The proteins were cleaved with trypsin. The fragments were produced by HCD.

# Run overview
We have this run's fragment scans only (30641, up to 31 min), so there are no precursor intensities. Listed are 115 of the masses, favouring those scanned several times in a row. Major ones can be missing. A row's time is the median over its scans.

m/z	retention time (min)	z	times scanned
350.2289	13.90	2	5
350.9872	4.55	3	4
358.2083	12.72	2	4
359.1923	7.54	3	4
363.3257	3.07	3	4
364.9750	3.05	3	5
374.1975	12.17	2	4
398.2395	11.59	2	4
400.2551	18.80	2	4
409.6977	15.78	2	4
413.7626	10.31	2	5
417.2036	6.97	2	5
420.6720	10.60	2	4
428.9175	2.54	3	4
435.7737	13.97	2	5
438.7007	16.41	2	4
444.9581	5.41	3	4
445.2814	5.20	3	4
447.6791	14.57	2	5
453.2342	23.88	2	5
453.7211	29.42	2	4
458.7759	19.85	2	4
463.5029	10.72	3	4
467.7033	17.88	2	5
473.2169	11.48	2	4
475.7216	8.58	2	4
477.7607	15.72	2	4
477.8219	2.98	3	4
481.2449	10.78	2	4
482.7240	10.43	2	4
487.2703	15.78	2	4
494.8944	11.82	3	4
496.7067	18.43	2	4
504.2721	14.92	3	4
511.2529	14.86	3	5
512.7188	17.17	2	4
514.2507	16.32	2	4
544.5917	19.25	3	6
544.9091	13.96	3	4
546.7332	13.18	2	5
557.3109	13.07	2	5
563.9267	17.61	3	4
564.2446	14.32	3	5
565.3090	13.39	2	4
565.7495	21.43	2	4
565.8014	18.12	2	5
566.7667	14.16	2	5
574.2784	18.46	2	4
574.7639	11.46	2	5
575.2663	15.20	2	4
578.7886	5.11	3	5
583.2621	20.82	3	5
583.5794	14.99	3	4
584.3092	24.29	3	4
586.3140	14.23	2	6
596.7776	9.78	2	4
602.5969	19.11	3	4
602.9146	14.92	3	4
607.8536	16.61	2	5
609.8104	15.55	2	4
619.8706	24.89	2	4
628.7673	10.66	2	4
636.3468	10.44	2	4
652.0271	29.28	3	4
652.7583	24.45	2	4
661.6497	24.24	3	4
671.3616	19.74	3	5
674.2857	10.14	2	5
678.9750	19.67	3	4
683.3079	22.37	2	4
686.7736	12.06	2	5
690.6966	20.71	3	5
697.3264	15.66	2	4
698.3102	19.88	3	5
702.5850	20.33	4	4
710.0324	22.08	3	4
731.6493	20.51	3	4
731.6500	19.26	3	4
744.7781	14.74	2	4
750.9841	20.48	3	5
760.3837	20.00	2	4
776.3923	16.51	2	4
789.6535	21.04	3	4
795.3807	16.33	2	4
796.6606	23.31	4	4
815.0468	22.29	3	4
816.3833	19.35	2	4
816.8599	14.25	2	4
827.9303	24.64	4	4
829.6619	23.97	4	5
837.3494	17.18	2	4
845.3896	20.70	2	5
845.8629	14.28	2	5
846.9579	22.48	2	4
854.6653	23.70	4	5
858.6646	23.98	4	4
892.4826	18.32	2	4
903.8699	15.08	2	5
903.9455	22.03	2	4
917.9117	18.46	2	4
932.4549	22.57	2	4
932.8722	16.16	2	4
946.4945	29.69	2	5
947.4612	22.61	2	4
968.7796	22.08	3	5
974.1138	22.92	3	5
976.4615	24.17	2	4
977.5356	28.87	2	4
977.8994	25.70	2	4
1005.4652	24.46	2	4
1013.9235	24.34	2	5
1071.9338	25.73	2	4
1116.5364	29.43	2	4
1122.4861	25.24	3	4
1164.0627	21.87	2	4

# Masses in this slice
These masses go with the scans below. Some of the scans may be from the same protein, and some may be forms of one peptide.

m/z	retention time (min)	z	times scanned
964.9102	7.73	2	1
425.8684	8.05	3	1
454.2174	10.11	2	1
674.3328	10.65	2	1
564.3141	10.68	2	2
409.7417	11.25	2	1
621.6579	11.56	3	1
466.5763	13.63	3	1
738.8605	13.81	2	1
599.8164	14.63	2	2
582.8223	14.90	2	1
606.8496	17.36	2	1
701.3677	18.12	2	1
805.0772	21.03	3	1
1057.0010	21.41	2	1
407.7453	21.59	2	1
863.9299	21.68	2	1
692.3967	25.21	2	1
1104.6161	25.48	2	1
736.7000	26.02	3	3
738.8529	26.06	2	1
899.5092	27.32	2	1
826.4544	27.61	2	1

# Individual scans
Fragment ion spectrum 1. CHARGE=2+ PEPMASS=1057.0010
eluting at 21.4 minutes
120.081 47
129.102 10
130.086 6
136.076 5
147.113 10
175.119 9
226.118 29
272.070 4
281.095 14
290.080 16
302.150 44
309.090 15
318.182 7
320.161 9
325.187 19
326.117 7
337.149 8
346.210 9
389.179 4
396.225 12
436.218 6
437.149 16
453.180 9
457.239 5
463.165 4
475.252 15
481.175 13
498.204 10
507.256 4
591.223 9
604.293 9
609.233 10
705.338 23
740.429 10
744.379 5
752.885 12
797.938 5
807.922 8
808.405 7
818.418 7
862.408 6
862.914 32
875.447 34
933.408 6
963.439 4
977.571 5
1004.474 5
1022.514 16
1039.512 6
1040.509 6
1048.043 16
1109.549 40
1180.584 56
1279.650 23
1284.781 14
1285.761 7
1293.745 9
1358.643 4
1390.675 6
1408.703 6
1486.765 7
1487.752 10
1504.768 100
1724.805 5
Peak assignments:
- y1, 147.113
- y3, 346.210
- y4, 475.252
- y5, 604.293
- y6, 705.338
- y7, 818.418
- y8, 875.447
- y9, 1022.514
- y10, 1109.549
- y11, 1180.584
- y12, 1279.650
- y14, 1504.768
- y14^2, 752.885
- b3, 320.161
- b4, 481.175
- b5, 609.233
- b8, 933.408
- y1-H2O, 129.102
- y1-NH3, 130.086
- y4-H2O, 457.239
- y13-NH3, 1390.675
- y14-H2O, 1486.765
- y14-NH3, 1487.752
- y14-NH3^2, 744.379
- y15-NH3^2, 808.405
- b3-H2O, 302.150
- b4-H2O, 463.165
- b5-H2O, 591.223
- a4, 453.180
- int. QP, 226.118
- int. FC[+58.0055]-CO, 281.095
- int. C[+58.0055]Q, 290.080
- int. FC[+58.0055], 309.090
- int. FGL, 318.182
- int. PQV, 325.187
- int. PQVA, 396.225
- int. FC[+58.0055]Q, 437.149
- F immonium, 120.081
Candidate: ATFC[+58.0055]QPQVASFGLTEEQAK (very likely, 90%)

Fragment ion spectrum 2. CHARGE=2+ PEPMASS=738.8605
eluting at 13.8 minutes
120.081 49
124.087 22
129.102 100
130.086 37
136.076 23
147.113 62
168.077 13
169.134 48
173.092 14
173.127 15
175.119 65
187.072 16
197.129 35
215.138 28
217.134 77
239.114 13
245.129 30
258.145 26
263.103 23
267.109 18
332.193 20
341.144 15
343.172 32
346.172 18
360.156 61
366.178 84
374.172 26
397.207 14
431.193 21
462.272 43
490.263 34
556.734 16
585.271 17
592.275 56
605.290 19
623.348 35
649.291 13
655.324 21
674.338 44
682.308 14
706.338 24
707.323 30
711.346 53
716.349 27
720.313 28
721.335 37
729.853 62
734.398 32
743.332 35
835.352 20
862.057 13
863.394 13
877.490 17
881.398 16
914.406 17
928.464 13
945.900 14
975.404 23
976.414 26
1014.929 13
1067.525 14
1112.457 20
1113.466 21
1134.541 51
Peak assignments:
- y1, 175.119
- y10, 1134.541
- y12^2, 674.338
- b2, 187.072
- b3, 343.172
- b7, 743.332
- parent-H2O^2, 729.853
Candidate: EGRPSTDAILTC[+58.0055]R (very likely, 90%)

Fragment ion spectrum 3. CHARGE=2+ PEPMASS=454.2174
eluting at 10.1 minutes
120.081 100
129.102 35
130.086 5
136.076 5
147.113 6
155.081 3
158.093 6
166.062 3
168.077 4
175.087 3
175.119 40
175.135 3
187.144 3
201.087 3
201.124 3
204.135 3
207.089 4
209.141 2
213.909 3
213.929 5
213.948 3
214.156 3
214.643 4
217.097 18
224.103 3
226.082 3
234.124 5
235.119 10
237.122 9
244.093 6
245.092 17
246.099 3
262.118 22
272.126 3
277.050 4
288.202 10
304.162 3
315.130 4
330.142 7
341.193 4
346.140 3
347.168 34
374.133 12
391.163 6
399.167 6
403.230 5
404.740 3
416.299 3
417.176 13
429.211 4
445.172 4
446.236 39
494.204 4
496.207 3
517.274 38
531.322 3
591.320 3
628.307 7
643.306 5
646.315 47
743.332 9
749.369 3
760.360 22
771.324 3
Peak assignments:
- y1, 175.119
- y3, 347.168
- y4, 446.236
- y5, 517.274
- y6, 646.315
- y7, 760.360
- b2, 262.118
- b3, 391.163
- y1-NH3, 158.093
- y3-NH3, 330.142
- y4-NH3, 429.211
- y6-H2O, 628.307
- y7-NH3, 743.332
- b2-NH3, 245.092
- b3-NH3, 374.133
- b4-NH3, 445.172
- a2, 234.124
- int. EA, 201.087
- int. NE-H2O, 226.082
- int. NE, 244.093
- int. VGD, 272.126
- int. NEA, 315.130
- F immonium, 120.081
Candidate: FNEAVGDR (near certain, 99%)

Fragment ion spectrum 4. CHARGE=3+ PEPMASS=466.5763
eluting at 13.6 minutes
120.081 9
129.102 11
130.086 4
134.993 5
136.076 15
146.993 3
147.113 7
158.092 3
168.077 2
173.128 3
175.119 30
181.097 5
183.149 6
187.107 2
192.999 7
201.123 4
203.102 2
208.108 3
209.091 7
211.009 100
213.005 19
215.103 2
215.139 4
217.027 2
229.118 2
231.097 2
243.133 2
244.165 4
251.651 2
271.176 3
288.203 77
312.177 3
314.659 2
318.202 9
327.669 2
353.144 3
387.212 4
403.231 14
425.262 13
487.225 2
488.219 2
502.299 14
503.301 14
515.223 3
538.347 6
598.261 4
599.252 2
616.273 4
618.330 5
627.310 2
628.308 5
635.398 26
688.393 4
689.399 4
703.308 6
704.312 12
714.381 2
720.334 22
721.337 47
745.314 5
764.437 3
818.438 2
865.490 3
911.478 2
Peak assignments:
- y1, 175.119
- y2, 312.177
- y3, 425.262
- y4, 538.347
- y5, 635.398
- y5^2, 318.202
- y6, 764.437
- y7, 865.490
- y1-NH3, 158.092
- b2-H2O, 208.108
- b2-NH3, 209.091
- b4-NH3, 353.144
- b5-H2O, 515.223
- b6-H2O, 616.273
- b7-H2O, 745.314
- Y immonium, 136.076
Candidate: QPSGYTEPILHR (near certain, 99%)

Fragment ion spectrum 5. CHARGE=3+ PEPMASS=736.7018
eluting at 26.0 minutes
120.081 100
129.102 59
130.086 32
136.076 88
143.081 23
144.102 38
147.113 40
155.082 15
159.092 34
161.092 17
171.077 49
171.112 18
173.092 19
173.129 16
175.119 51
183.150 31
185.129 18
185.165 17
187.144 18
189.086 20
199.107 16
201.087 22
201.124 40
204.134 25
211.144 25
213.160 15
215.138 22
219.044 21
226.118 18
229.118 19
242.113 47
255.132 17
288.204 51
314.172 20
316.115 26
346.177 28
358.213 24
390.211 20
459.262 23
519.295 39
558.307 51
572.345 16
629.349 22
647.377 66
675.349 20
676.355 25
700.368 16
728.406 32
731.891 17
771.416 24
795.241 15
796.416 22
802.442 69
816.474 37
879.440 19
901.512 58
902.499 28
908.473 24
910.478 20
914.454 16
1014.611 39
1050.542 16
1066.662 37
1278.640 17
Peak assignments:
- y1, 147.113
- y2, 204.134
- y3, 390.211
- y5, 558.307
- y6, 629.349
- y7, 700.368
- y8, 771.416
- y9, 908.473
- y11, 1050.542
- y13, 1278.640
- y14^2, 675.349
- y15^2, 731.891
- y16^2, 796.416
- y18^2, 910.478
- b2, 189.086
- y1-H2O, 129.102
- y1-NH3, 130.086
- b2-H2O, 171.077
- b3-H2O, 242.113
- a2, 161.092
- int. ELA, 314.172
- int. AED, 316.115
- W immonium, 159.092
Candidate: STAEDIELALDAAHAAAPAWGK (near certain, 99%)

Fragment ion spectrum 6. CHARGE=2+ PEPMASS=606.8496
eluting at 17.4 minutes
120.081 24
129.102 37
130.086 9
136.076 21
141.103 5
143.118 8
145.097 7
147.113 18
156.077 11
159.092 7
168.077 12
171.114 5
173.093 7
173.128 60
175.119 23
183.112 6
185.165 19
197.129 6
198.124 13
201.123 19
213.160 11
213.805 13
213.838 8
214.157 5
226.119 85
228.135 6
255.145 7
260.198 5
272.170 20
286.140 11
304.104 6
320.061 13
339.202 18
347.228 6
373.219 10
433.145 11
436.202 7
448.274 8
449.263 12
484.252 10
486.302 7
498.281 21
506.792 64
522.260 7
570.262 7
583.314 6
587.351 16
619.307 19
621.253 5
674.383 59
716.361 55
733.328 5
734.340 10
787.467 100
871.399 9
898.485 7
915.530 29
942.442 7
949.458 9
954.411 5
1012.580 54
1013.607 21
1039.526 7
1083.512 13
Peak assignments:
- y1, 175.119
- y2, 272.170
- y3, 373.219
- y4, 486.302
- y5, 587.351
- y6, 674.383
- y7, 787.467
- y8, 915.530
- y9, 1012.580
- y9^2, 506.792
- b2, 201.123
- y2-NH3, 255.145
- y8-H2O^2, 449.263
- y9-NH3^2, 498.281
- b2-H2O, 183.112
- a2, 173.128
- int. VP, 197.129
- int. PQ-CO, 198.124
- int. PQ, 226.119
- int. PQL, 339.202
Candidate: TVPQLSTITPR (near certain, 99%)

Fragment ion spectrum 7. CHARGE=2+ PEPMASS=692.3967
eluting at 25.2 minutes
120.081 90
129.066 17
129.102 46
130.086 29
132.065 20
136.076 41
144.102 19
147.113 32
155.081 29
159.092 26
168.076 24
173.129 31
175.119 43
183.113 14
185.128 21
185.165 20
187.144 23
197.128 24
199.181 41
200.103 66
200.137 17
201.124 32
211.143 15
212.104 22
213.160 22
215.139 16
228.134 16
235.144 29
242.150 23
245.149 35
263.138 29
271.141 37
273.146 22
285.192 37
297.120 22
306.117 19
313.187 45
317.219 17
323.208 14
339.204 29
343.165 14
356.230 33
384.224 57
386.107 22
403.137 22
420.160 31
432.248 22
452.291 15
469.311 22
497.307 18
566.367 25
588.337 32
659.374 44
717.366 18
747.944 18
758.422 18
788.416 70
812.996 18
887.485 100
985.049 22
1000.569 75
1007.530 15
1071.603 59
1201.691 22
Peak assignments:
- y1, 147.113
- y3, 317.219
- y4, 432.248
- y6, 588.337
- y7, 659.374
- y8, 788.416
- y9, 887.485
- y10, 1000.569
- y11, 1071.603
- b2, 129.066
- b3, 200.103
- b4, 313.187
- b5, 384.224
- b6, 497.307
- y1-H2O, 129.102
- y1-NH3, 130.086
- a4, 285.192
- a5, 356.230
- a6, 469.311
- int. AGV, 228.134
- int. GAL, 242.150
Candidate: AGALALVEAGVDAVK (near certain, 99%)

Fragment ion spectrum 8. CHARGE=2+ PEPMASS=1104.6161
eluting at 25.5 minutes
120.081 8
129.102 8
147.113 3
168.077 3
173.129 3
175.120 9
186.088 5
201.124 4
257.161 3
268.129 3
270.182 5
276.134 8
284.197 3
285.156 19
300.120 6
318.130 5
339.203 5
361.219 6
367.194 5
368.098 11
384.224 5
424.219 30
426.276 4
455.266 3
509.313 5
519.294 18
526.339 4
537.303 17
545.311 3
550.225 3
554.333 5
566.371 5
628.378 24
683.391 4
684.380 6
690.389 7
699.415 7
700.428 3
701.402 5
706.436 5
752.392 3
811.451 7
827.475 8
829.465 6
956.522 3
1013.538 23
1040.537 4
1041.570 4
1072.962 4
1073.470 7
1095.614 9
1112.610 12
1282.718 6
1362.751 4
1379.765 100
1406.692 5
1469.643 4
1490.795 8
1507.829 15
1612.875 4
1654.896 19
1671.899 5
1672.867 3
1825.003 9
Peak assignments:
- y1, 175.120
- y3, 361.219
- y6, 628.378
- y7, 699.415
- y8, 827.475
- y9, 956.522
- y10, 1013.538
- y11, 1112.610
- y13, 1282.718
- y14, 1379.765
- y14^2, 690.389
- y15, 1507.829
- y16, 1654.896
- y18, 1825.003
- b2, 186.088
- b3, 285.156
- b4, 384.224
- b6, 554.333
- b7, 701.402
- b8, 829.465
- y14-NH3, 1362.751
- y15-NH3, 1490.795
- b2-H2O, 168.077
- b3-NH3, 268.129
- b4-NH3, 367.194
- b5-NH3, 424.219
- b6-NH3, 537.303
- b7-H2O, 683.391
- b7-NH3, 684.380
- b8-H2O, 811.451
- a3, 257.161
- a6, 526.339
- parent-H2O^2, 1095.614
- int. LS-CO, 173.129
- int. LS, 201.124
- int. VGL, 270.182
- int. FQ, 276.134
- int. APGL, 339.203
- F immonium, 120.081
Candidate: QGVVGLFQPGLVGEQAPGLSVR (near certain, 99%)

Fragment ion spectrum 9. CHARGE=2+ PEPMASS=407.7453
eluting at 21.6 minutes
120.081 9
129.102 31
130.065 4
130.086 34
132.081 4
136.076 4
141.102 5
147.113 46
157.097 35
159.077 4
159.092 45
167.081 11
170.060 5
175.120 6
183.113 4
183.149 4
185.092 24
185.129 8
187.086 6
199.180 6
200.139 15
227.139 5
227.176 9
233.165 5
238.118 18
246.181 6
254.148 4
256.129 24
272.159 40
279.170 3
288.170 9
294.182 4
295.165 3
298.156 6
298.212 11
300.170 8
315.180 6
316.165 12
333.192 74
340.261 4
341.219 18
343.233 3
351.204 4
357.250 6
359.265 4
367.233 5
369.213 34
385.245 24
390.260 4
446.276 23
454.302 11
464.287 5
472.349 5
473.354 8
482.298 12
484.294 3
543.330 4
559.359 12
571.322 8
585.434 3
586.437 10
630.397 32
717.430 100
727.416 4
Peak assignments:
- y1, 147.113
- y2, 333.192
- y3, 446.276
- y4, 559.359
- y5, 630.397
- y6, 717.430
- b2, 185.092
- b3, 256.129
- b4, 369.213
- b5, 482.298
- y1-H2O, 129.102
- y1-NH3, 130.086
- y2-H2O, 315.180
- y2-NH3, 316.165
- b2-H2O, 167.081
- b3-H2O, 238.118
- b4-H2O, 351.204
- b5-H2O, 464.287
- a2, 157.097
- a4, 341.219
- a5, 454.302
- int. SA, 159.077
- int. AL, 185.129
- int. LL-CO, 199.180
- int. LL, 227.176
- int. SAL-H2O, 254.148
- int. SAL, 272.159
- int. ALL, 298.212
- int. LW, 300.170
- int. SALL, 385.245
- int. ALLW, 484.294
- W immonium, 159.092
Candidate: PSALLWK (near certain, 99%)

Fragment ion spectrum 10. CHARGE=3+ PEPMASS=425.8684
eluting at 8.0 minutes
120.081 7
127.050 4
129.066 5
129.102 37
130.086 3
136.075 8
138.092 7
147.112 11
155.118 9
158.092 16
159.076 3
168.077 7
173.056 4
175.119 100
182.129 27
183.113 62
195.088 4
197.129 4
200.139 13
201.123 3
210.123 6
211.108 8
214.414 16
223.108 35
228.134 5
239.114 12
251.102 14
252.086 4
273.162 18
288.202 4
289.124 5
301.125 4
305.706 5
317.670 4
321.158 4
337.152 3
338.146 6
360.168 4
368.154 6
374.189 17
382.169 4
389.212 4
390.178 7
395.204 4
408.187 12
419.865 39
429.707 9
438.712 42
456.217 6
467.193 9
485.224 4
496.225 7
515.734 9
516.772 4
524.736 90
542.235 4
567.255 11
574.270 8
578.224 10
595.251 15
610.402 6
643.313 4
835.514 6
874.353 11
Peak assignments:
- y1, 175.119
- y3, 389.212
- y4^2, 273.162
- y6^2, 374.189
- y7^2, 438.712
- y8^2, 496.225
- y9^2, 524.736
- y10^2, 574.270
- b2, 228.134
- y1-NH3, 158.092
- y5-NH3, 643.313
- y7-H2O^2, 429.707
- y9-H2O^2, 515.734
- b2-H2O, 210.123
- b2-NH3, 211.108
- b4-H2O, 382.169
- b10-H2O^2, 542.235
- a2, 200.139
- parent-H2O^3, 419.865
- int. GD, 173.056
Candidate: QVGDESDRVDR (near certain, 99%)

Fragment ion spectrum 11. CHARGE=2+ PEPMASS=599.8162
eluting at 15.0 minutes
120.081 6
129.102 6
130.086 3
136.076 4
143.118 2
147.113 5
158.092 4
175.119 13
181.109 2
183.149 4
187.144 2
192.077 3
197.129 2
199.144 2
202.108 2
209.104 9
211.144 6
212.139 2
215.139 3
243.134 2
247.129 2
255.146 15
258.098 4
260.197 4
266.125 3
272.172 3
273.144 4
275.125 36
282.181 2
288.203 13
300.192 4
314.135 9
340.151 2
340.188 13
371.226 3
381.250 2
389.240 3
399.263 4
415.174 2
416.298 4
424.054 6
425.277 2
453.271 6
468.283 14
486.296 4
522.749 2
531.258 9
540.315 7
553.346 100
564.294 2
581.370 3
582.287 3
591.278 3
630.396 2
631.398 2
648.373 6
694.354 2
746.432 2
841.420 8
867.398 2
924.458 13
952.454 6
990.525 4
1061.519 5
Peak assignments:
- y1, 147.113
- y6, 648.373
- y10, 990.525
- y11^2, 564.294
- b2, 209.104
- b3, 266.125
- y1-H2O, 129.102
- y1-NH3, 130.086
- a2, 181.109
- F immonium, 120.081
Candidate: AHGLGDPTGFVK (very likely, 90%)

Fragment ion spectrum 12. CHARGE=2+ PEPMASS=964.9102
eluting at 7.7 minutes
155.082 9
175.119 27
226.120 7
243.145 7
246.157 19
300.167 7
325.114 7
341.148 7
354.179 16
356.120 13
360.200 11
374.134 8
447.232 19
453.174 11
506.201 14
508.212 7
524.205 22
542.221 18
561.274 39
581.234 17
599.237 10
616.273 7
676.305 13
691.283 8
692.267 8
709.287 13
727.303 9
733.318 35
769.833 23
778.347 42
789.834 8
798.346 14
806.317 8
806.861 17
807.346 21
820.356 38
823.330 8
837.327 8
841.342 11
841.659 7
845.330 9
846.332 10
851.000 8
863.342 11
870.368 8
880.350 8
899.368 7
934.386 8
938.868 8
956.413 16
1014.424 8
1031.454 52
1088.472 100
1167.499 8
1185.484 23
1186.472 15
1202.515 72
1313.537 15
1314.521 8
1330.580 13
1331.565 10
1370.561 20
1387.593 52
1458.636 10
Peak assignments:
- y1, 175.119
- y2, 246.157
- y3, 360.200
- y4, 447.232
- y5, 561.274
- y6, 676.305
- y7, 733.318
- y8, 820.356
- y9, 934.386
- y10, 1031.454
- y11, 1088.472
- y12, 1202.515
- y13, 1330.580
- y14, 1387.593
- y15, 1458.636
- y16^2, 778.347
- y17^2, 806.861
- b5, 374.134
- b7, 542.221
- b8, 599.237
- b9, 727.303
- b10, 841.342
- y10-NH3, 1014.424
- y12-NH3, 1185.484
- y13-NH3, 1313.537
- y14-NH3, 1370.561
- y16-NH3^2, 769.833
- y17-NH3^2, 798.346
- y19-NH3^2, 870.368
- b5-H2O, 356.120
- b6-H2O, 453.174
- b7-H2O, 524.205
- b8-H2O, 581.234
- b9-H2O, 709.287
- b10-H2O, 823.330
- b11-H2O, 880.350
- int. GP, 155.082
- int. GPA, 226.120
- int. PAGQ, 354.179
Candidate: DGGSGPAGQNGPNSGDNSNAR (near certain, 99%)

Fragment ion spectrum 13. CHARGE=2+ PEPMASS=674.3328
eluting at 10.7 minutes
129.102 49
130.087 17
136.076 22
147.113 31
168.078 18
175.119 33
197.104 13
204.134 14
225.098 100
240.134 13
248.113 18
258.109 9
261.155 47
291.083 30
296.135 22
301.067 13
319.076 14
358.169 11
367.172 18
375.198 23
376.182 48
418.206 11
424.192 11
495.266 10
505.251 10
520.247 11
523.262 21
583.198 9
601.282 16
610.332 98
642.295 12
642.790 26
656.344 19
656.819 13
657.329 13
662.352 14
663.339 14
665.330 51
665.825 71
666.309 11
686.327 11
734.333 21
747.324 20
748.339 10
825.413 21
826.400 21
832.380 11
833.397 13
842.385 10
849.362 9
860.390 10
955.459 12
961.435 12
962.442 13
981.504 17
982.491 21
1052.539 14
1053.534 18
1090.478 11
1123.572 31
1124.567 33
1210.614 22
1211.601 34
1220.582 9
Peak assignments:
- y1, 147.113
- y2, 204.134
- y3, 261.155
- y4, 375.198
- y7, 662.352
- y8, 825.413
- y10, 981.504
- y11, 1052.539
- y12, 1123.572
- y13, 1210.614
- b2, 225.098
- b3, 296.135
- b4, 367.172
- b5, 424.192
- b6, 523.262
- b7, 686.327
- b9, 860.390
- b13^2, 601.282
- y1-H2O, 129.102
- y1-NH3, 130.087
- y4-NH3, 358.169
- b6-H2O, 505.251
- b9-H2O, 842.385
- b10-H2O, 955.459
- a2, 197.104
- a6, 495.266
- parent-H2O^2, 665.330
- parent-NH3^2, 665.825
- Y immonium, 136.076
- y11+i, 1053.534
- y12+i, 1124.567
Candidate: HSAAGVYSSINGGK (very likely, 90%)

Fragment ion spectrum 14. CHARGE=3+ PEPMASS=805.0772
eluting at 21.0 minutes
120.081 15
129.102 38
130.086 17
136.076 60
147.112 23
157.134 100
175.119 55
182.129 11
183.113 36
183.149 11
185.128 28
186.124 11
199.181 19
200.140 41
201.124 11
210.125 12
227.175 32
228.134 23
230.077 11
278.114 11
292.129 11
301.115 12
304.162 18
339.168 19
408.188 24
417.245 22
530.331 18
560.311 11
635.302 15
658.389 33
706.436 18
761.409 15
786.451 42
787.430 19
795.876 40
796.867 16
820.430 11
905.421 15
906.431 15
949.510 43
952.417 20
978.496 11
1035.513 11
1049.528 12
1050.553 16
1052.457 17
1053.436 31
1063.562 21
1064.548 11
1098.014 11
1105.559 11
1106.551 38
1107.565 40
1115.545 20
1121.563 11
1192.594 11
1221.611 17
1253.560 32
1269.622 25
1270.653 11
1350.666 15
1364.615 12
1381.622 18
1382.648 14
Peak assignments:
- y1, 175.119
- y2, 304.162
- y3, 417.245
- y4, 530.331
- y5, 658.389
- y6, 786.451
- y7, 949.510
- y8, 1050.553
- y9, 1107.565
- y10, 1221.611
- y11, 1350.666
- b2, 185.128
- b10, 1063.562
- b11, 1192.594
- y18-NH3^2, 1049.528
- y19-NH3^2, 1106.551
- a2, 157.134
- int. IL-CO, 199.181
- int. IN-CO, 200.140
- int. IL, 227.175
- int. IN, 228.134
- int. ND, 230.077
- int. YQ, 292.129
- int. NDA, 301.115
- Y immonium, 136.076
Candidate: AINDAINHTIENGTYQQILER (near certain, 99%)

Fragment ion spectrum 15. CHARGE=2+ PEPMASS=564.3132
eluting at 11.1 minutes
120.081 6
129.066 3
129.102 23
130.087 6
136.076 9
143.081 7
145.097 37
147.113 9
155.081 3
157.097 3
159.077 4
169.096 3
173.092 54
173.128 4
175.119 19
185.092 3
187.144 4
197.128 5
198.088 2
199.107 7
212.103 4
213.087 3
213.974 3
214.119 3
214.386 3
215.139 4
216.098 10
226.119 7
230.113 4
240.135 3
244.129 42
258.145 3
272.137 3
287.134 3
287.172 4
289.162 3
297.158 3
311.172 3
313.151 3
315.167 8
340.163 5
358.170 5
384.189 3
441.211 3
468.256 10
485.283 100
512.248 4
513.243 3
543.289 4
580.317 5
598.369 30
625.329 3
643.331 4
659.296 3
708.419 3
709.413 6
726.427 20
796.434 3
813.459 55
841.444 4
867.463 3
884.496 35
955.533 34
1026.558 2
Peak assignments:
- y1, 175.119
- y2, 289.162
- y4, 485.283
- y5, 598.369
- y6, 726.427
- y7, 813.459
- y8, 884.496
- y9, 955.533
- b2, 173.092
- b3, 244.129
- b4, 315.167
- y2-NH3, 272.137
- y4-NH3, 468.256
- y7-NH3, 796.434
- y8-NH3, 867.463
- b2-H2O, 155.081
- b3-H2O, 226.119
- b4-H2O, 297.158
- b5-H2O, 384.189
- b6-H2O, 512.248
- b7-H2O, 625.329
- a2, 145.097
- a4, 287.172
- int. AA, 143.081
- int. AS, 159.077
- int. PV, 197.128
- int. SQ-H2O, 198.088
- int. AAS-H2O, 212.103
- int. VN, 214.119
- int. SQ, 216.098
- int. AAS, 230.113
- int. ASQ, 287.134
- int. PVN, 311.172
- int. AASQ, 358.170
Candidate: TAAASQIPVNR (near certain, 99%)

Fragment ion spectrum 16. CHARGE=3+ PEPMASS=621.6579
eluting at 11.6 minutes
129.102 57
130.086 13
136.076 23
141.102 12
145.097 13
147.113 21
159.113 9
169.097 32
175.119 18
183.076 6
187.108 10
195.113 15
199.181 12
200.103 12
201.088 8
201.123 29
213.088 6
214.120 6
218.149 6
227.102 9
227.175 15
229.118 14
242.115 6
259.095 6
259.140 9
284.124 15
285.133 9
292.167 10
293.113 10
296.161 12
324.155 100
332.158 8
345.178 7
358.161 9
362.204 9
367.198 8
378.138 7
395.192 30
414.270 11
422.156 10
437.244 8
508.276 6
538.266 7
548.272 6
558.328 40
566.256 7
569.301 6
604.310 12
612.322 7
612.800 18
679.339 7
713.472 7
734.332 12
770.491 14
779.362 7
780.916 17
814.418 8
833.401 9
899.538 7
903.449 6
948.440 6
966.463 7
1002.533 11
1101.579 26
Peak assignments:
- y1, 147.113
- y2, 218.149
- y3^2, 159.113
- y4, 414.270
- y11, 1101.579
- y15^2, 780.916
- b2, 187.108
- y1-H2O, 129.102
- y1-NH3, 130.086
- y2-NH3, 201.123
- b2-H2O, 169.097
- b3-H2O, 284.124
- int. PAY, 332.158
- Y immonium, 136.076
Candidate: VSDPAYKPSEATTTPVAK isolated at M+1 (very likely, 90%)

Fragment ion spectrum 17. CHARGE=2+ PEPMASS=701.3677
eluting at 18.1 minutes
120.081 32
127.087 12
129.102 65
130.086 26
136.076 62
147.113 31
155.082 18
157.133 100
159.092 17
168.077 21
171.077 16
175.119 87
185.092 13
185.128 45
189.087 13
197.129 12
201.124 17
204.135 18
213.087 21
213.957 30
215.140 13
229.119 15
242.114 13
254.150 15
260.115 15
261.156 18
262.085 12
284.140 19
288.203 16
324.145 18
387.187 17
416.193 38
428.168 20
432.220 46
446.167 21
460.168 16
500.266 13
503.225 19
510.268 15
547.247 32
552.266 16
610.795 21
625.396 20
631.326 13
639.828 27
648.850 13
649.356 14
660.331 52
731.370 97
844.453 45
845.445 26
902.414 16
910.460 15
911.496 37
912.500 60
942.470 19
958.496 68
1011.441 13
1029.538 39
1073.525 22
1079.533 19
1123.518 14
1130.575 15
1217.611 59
Peak assignments:
- y1, 175.119
- y4, 432.220
- y5, 547.247
- y6, 660.331
- y7, 731.370
- y8, 844.453
- y9, 958.496
- y10, 1029.538
- y11, 1130.575
- y12, 1217.611
- b2, 185.128
- b3-H2O, 254.150
- a2, 157.133
Candidate: AISTANLALDAADR (near certain, 99%)

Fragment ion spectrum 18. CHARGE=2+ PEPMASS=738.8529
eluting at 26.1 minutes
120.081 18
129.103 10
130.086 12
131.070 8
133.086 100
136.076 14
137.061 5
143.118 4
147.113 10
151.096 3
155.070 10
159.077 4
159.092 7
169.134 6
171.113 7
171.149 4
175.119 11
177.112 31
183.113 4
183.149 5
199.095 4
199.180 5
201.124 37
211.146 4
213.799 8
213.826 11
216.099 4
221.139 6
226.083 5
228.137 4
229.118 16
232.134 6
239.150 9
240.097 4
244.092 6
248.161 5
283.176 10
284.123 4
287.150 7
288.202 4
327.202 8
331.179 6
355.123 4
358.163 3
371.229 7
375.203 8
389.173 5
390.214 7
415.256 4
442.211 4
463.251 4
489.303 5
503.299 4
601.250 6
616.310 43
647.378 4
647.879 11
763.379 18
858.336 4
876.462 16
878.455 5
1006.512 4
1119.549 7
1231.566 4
Peak assignments:
- y1, 147.113
- y3, 390.214
- y5, 616.310
- y6, 763.379
- y7, 876.462
- y9, 1119.549
- b2, 229.118
- b3, 358.163
- b5, 601.250
- y1-H2O, 129.103
- y1-NH3, 130.086
- y10-NH3, 1231.566
- a2, 201.124
- int. PEG, 284.123
- F immonium, 120.081
- W immonium, 159.092
Candidate: DLENELFPEGWK (near certain, 99%)

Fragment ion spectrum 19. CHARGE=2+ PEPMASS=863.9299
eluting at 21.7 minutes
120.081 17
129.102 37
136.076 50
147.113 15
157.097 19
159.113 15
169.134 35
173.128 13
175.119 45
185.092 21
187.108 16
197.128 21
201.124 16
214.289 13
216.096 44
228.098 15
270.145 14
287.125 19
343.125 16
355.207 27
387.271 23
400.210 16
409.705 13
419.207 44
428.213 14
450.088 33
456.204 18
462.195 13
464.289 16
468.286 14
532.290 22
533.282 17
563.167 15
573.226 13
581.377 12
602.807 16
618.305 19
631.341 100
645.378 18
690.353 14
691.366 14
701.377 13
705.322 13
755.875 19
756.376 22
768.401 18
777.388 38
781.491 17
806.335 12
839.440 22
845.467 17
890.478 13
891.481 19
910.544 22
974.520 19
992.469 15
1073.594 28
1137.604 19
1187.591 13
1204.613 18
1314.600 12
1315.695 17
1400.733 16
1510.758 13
Peak assignments:
- y1, 175.119
- y3, 419.207
- y4, 532.290
- y5, 645.378
- y8, 974.520
- y9, 1137.604
- y11^2, 690.353
- b2, 185.092
- b4, 462.195
- y3-CH4SO, 355.207
- y5-CH4SO, 581.377
- y7-CH4SO, 781.491
- y9-CH4SO, 1073.594
- y11-CH4SO, 1315.695
- b5-NH3, 573.226
- a2, 157.097
- Y immonium, 136.076
Candidate: SPYNQYESIILPM[Oxidation]R (near certain, 99%)

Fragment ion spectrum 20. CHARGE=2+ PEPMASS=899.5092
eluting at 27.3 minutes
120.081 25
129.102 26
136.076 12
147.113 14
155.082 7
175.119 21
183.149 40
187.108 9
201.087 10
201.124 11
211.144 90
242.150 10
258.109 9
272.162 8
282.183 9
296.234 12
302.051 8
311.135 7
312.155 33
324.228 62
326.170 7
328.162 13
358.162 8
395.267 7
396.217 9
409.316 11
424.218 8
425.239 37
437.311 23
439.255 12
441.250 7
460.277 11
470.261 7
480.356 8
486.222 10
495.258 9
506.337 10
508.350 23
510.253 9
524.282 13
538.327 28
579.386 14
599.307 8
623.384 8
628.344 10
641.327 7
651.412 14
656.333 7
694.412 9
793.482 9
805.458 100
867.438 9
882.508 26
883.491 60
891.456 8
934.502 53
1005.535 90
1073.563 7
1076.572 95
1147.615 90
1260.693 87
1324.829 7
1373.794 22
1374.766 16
Peak assignments:
- y1, 175.119
- y4, 524.282
- y7, 805.458
- y8, 934.502
- y9, 1005.535
- y10, 1076.572
- y11, 1147.615
- y12, 1260.693
- y13, 1373.794
- b3, 312.155
- b4, 425.239
- b5, 538.327
- b6, 651.412
- b8, 793.482
- a2, 187.108
- int. PL-CO, 183.149
- int. AE, 201.087
- int. PL, 211.144
- int. IAS, 272.162
- int. PIA, 282.183
- int. PLI, 324.228
- int. PLIL, 437.311
- int. PLILA, 508.350
- int. PLILAA, 579.386
- Y immonium, 136.076
Candidate: DVPLILAAAEPIASVYR (near certain, 99%)

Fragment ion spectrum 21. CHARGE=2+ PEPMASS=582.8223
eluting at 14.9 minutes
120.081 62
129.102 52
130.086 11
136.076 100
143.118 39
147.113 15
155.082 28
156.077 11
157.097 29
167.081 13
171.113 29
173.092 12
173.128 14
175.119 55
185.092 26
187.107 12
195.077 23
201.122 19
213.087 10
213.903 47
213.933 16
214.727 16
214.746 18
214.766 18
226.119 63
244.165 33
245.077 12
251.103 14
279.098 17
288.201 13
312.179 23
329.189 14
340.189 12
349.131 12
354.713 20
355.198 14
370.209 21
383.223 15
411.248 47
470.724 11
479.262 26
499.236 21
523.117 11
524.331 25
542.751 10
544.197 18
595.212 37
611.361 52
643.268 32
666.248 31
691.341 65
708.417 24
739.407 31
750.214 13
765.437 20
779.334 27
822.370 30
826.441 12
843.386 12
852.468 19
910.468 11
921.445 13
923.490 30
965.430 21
Peak assignments:
- y1, 175.119
- y3, 329.189
- y7, 739.407
- y7^2, 370.209
- y8, 826.441
- y9, 923.490
- b2, 171.113
- a2, 143.118
Candidate: GIAPSPALEGPR (very likely, 90%)

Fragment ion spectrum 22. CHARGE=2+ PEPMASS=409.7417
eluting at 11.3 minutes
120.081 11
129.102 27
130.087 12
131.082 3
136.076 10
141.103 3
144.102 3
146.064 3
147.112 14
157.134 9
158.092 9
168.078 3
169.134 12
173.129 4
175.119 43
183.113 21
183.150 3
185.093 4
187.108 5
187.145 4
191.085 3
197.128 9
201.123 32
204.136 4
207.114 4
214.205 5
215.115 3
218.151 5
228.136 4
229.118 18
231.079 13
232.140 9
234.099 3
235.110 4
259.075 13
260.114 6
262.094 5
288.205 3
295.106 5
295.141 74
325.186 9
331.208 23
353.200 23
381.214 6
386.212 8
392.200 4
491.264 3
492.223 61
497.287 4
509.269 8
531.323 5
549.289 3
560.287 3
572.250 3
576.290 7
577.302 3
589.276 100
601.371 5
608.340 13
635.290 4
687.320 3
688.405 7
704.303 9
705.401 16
Peak assignments:
- y1, 147.112
- y2, 218.151
- y3, 381.214
- y4, 509.269
- y5, 608.340
- y6, 705.401
- y6^2, 353.200
- y1-H2O, 129.102
- y1-NH3, 130.087
- y2-NH3, 201.123
- y4-H2O, 491.264
- a2, 183.150
- Y immonium, 136.076
Candidate: IPVQYAK (very likely, 95%)

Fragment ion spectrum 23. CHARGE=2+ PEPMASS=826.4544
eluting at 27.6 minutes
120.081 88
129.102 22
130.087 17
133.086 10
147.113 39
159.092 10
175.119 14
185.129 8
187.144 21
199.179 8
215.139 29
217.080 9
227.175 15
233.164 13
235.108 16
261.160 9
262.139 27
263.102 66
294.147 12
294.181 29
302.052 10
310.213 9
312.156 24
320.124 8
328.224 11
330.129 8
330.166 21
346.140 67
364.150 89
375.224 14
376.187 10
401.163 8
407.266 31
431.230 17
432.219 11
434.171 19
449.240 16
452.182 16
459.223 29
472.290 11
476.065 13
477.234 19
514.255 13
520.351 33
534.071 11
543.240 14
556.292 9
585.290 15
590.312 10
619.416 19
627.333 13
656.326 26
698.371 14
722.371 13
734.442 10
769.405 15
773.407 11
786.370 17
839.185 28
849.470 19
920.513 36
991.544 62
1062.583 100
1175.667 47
Peak assignments:
- y1, 147.113
- y2, 294.181
- y3, 407.266
- y4, 520.351
- y5, 619.416
- y6, 734.442
- y7, 849.470
- y8, 920.513
- y9, 991.544
- y10, 1062.583
- y11, 1175.667
- b2, 263.102
- b3, 364.150
- b4, 477.234
- b5, 590.312
- y1-H2O, 129.102
- y1-NH3, 130.087
- b3-H2O, 346.140
- b4-H2O, 459.223
- a2, 235.108
- a4, 449.240
- int. LA, 185.129
- int. TL-CO, 187.144
- int. LL-CO, 199.179
- int. TL, 215.139
- int. N[Deamidated]T, 217.080
- int. LL, 227.175
- int. LF-CO, 233.164
- int. LF, 261.160
- int. TLL-H2O, 310.213
- int. N[Deamidated]TL-H2O, 312.156
- int. TLL, 328.224
- int. DDV, 330.129
- int. N[Deamidated]TL, 330.166
- int. ADDV, 401.163
- F immonium, 120.081
Candidate: FN[Deamidated]TLLAAADDVLLFK (near certain, 98%)

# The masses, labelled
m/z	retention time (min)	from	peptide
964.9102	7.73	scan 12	DGGSGPAGQNGPNSGDNSNAR
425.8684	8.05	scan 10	QVGDESDRVDR
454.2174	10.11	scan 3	FNEAVGDR
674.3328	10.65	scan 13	HSAAGVYSSINGGK
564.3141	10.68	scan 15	TAAASQIPVNR
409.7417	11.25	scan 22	IPVQYAK
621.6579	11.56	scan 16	VSDPAYKPSEATTTPVAK isolated at M+1
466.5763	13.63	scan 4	QPSGYTEPILHR
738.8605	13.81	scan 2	EGRPSTDAILTC[+58.0055]R
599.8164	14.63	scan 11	AHGLGDPTGFVK
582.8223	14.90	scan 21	GIAPSPALEGPR
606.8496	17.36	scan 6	TVPQLSTITPR
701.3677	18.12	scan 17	AISTANLALDAADR
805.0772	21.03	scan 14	AINDAINHTIENGTYQQILER
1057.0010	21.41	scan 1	ATFC[+58.0055]QPQVASFGLTEEQAK
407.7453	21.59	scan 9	PSALLWK
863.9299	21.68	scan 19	SPYNQYESIILPM[Oxidation]R
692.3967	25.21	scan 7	AGALALVEAGVDAVK
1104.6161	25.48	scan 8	QGVVGLFQPGLVGEQAPGLSVR
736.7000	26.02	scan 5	STAEDIELALDAAHAAAPAWGK
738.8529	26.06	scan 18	DLENELFPEGWK
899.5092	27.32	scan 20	DVPLILAAAEPIASVYR
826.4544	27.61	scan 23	FN[Deamidated]TLLAAADDVLLFK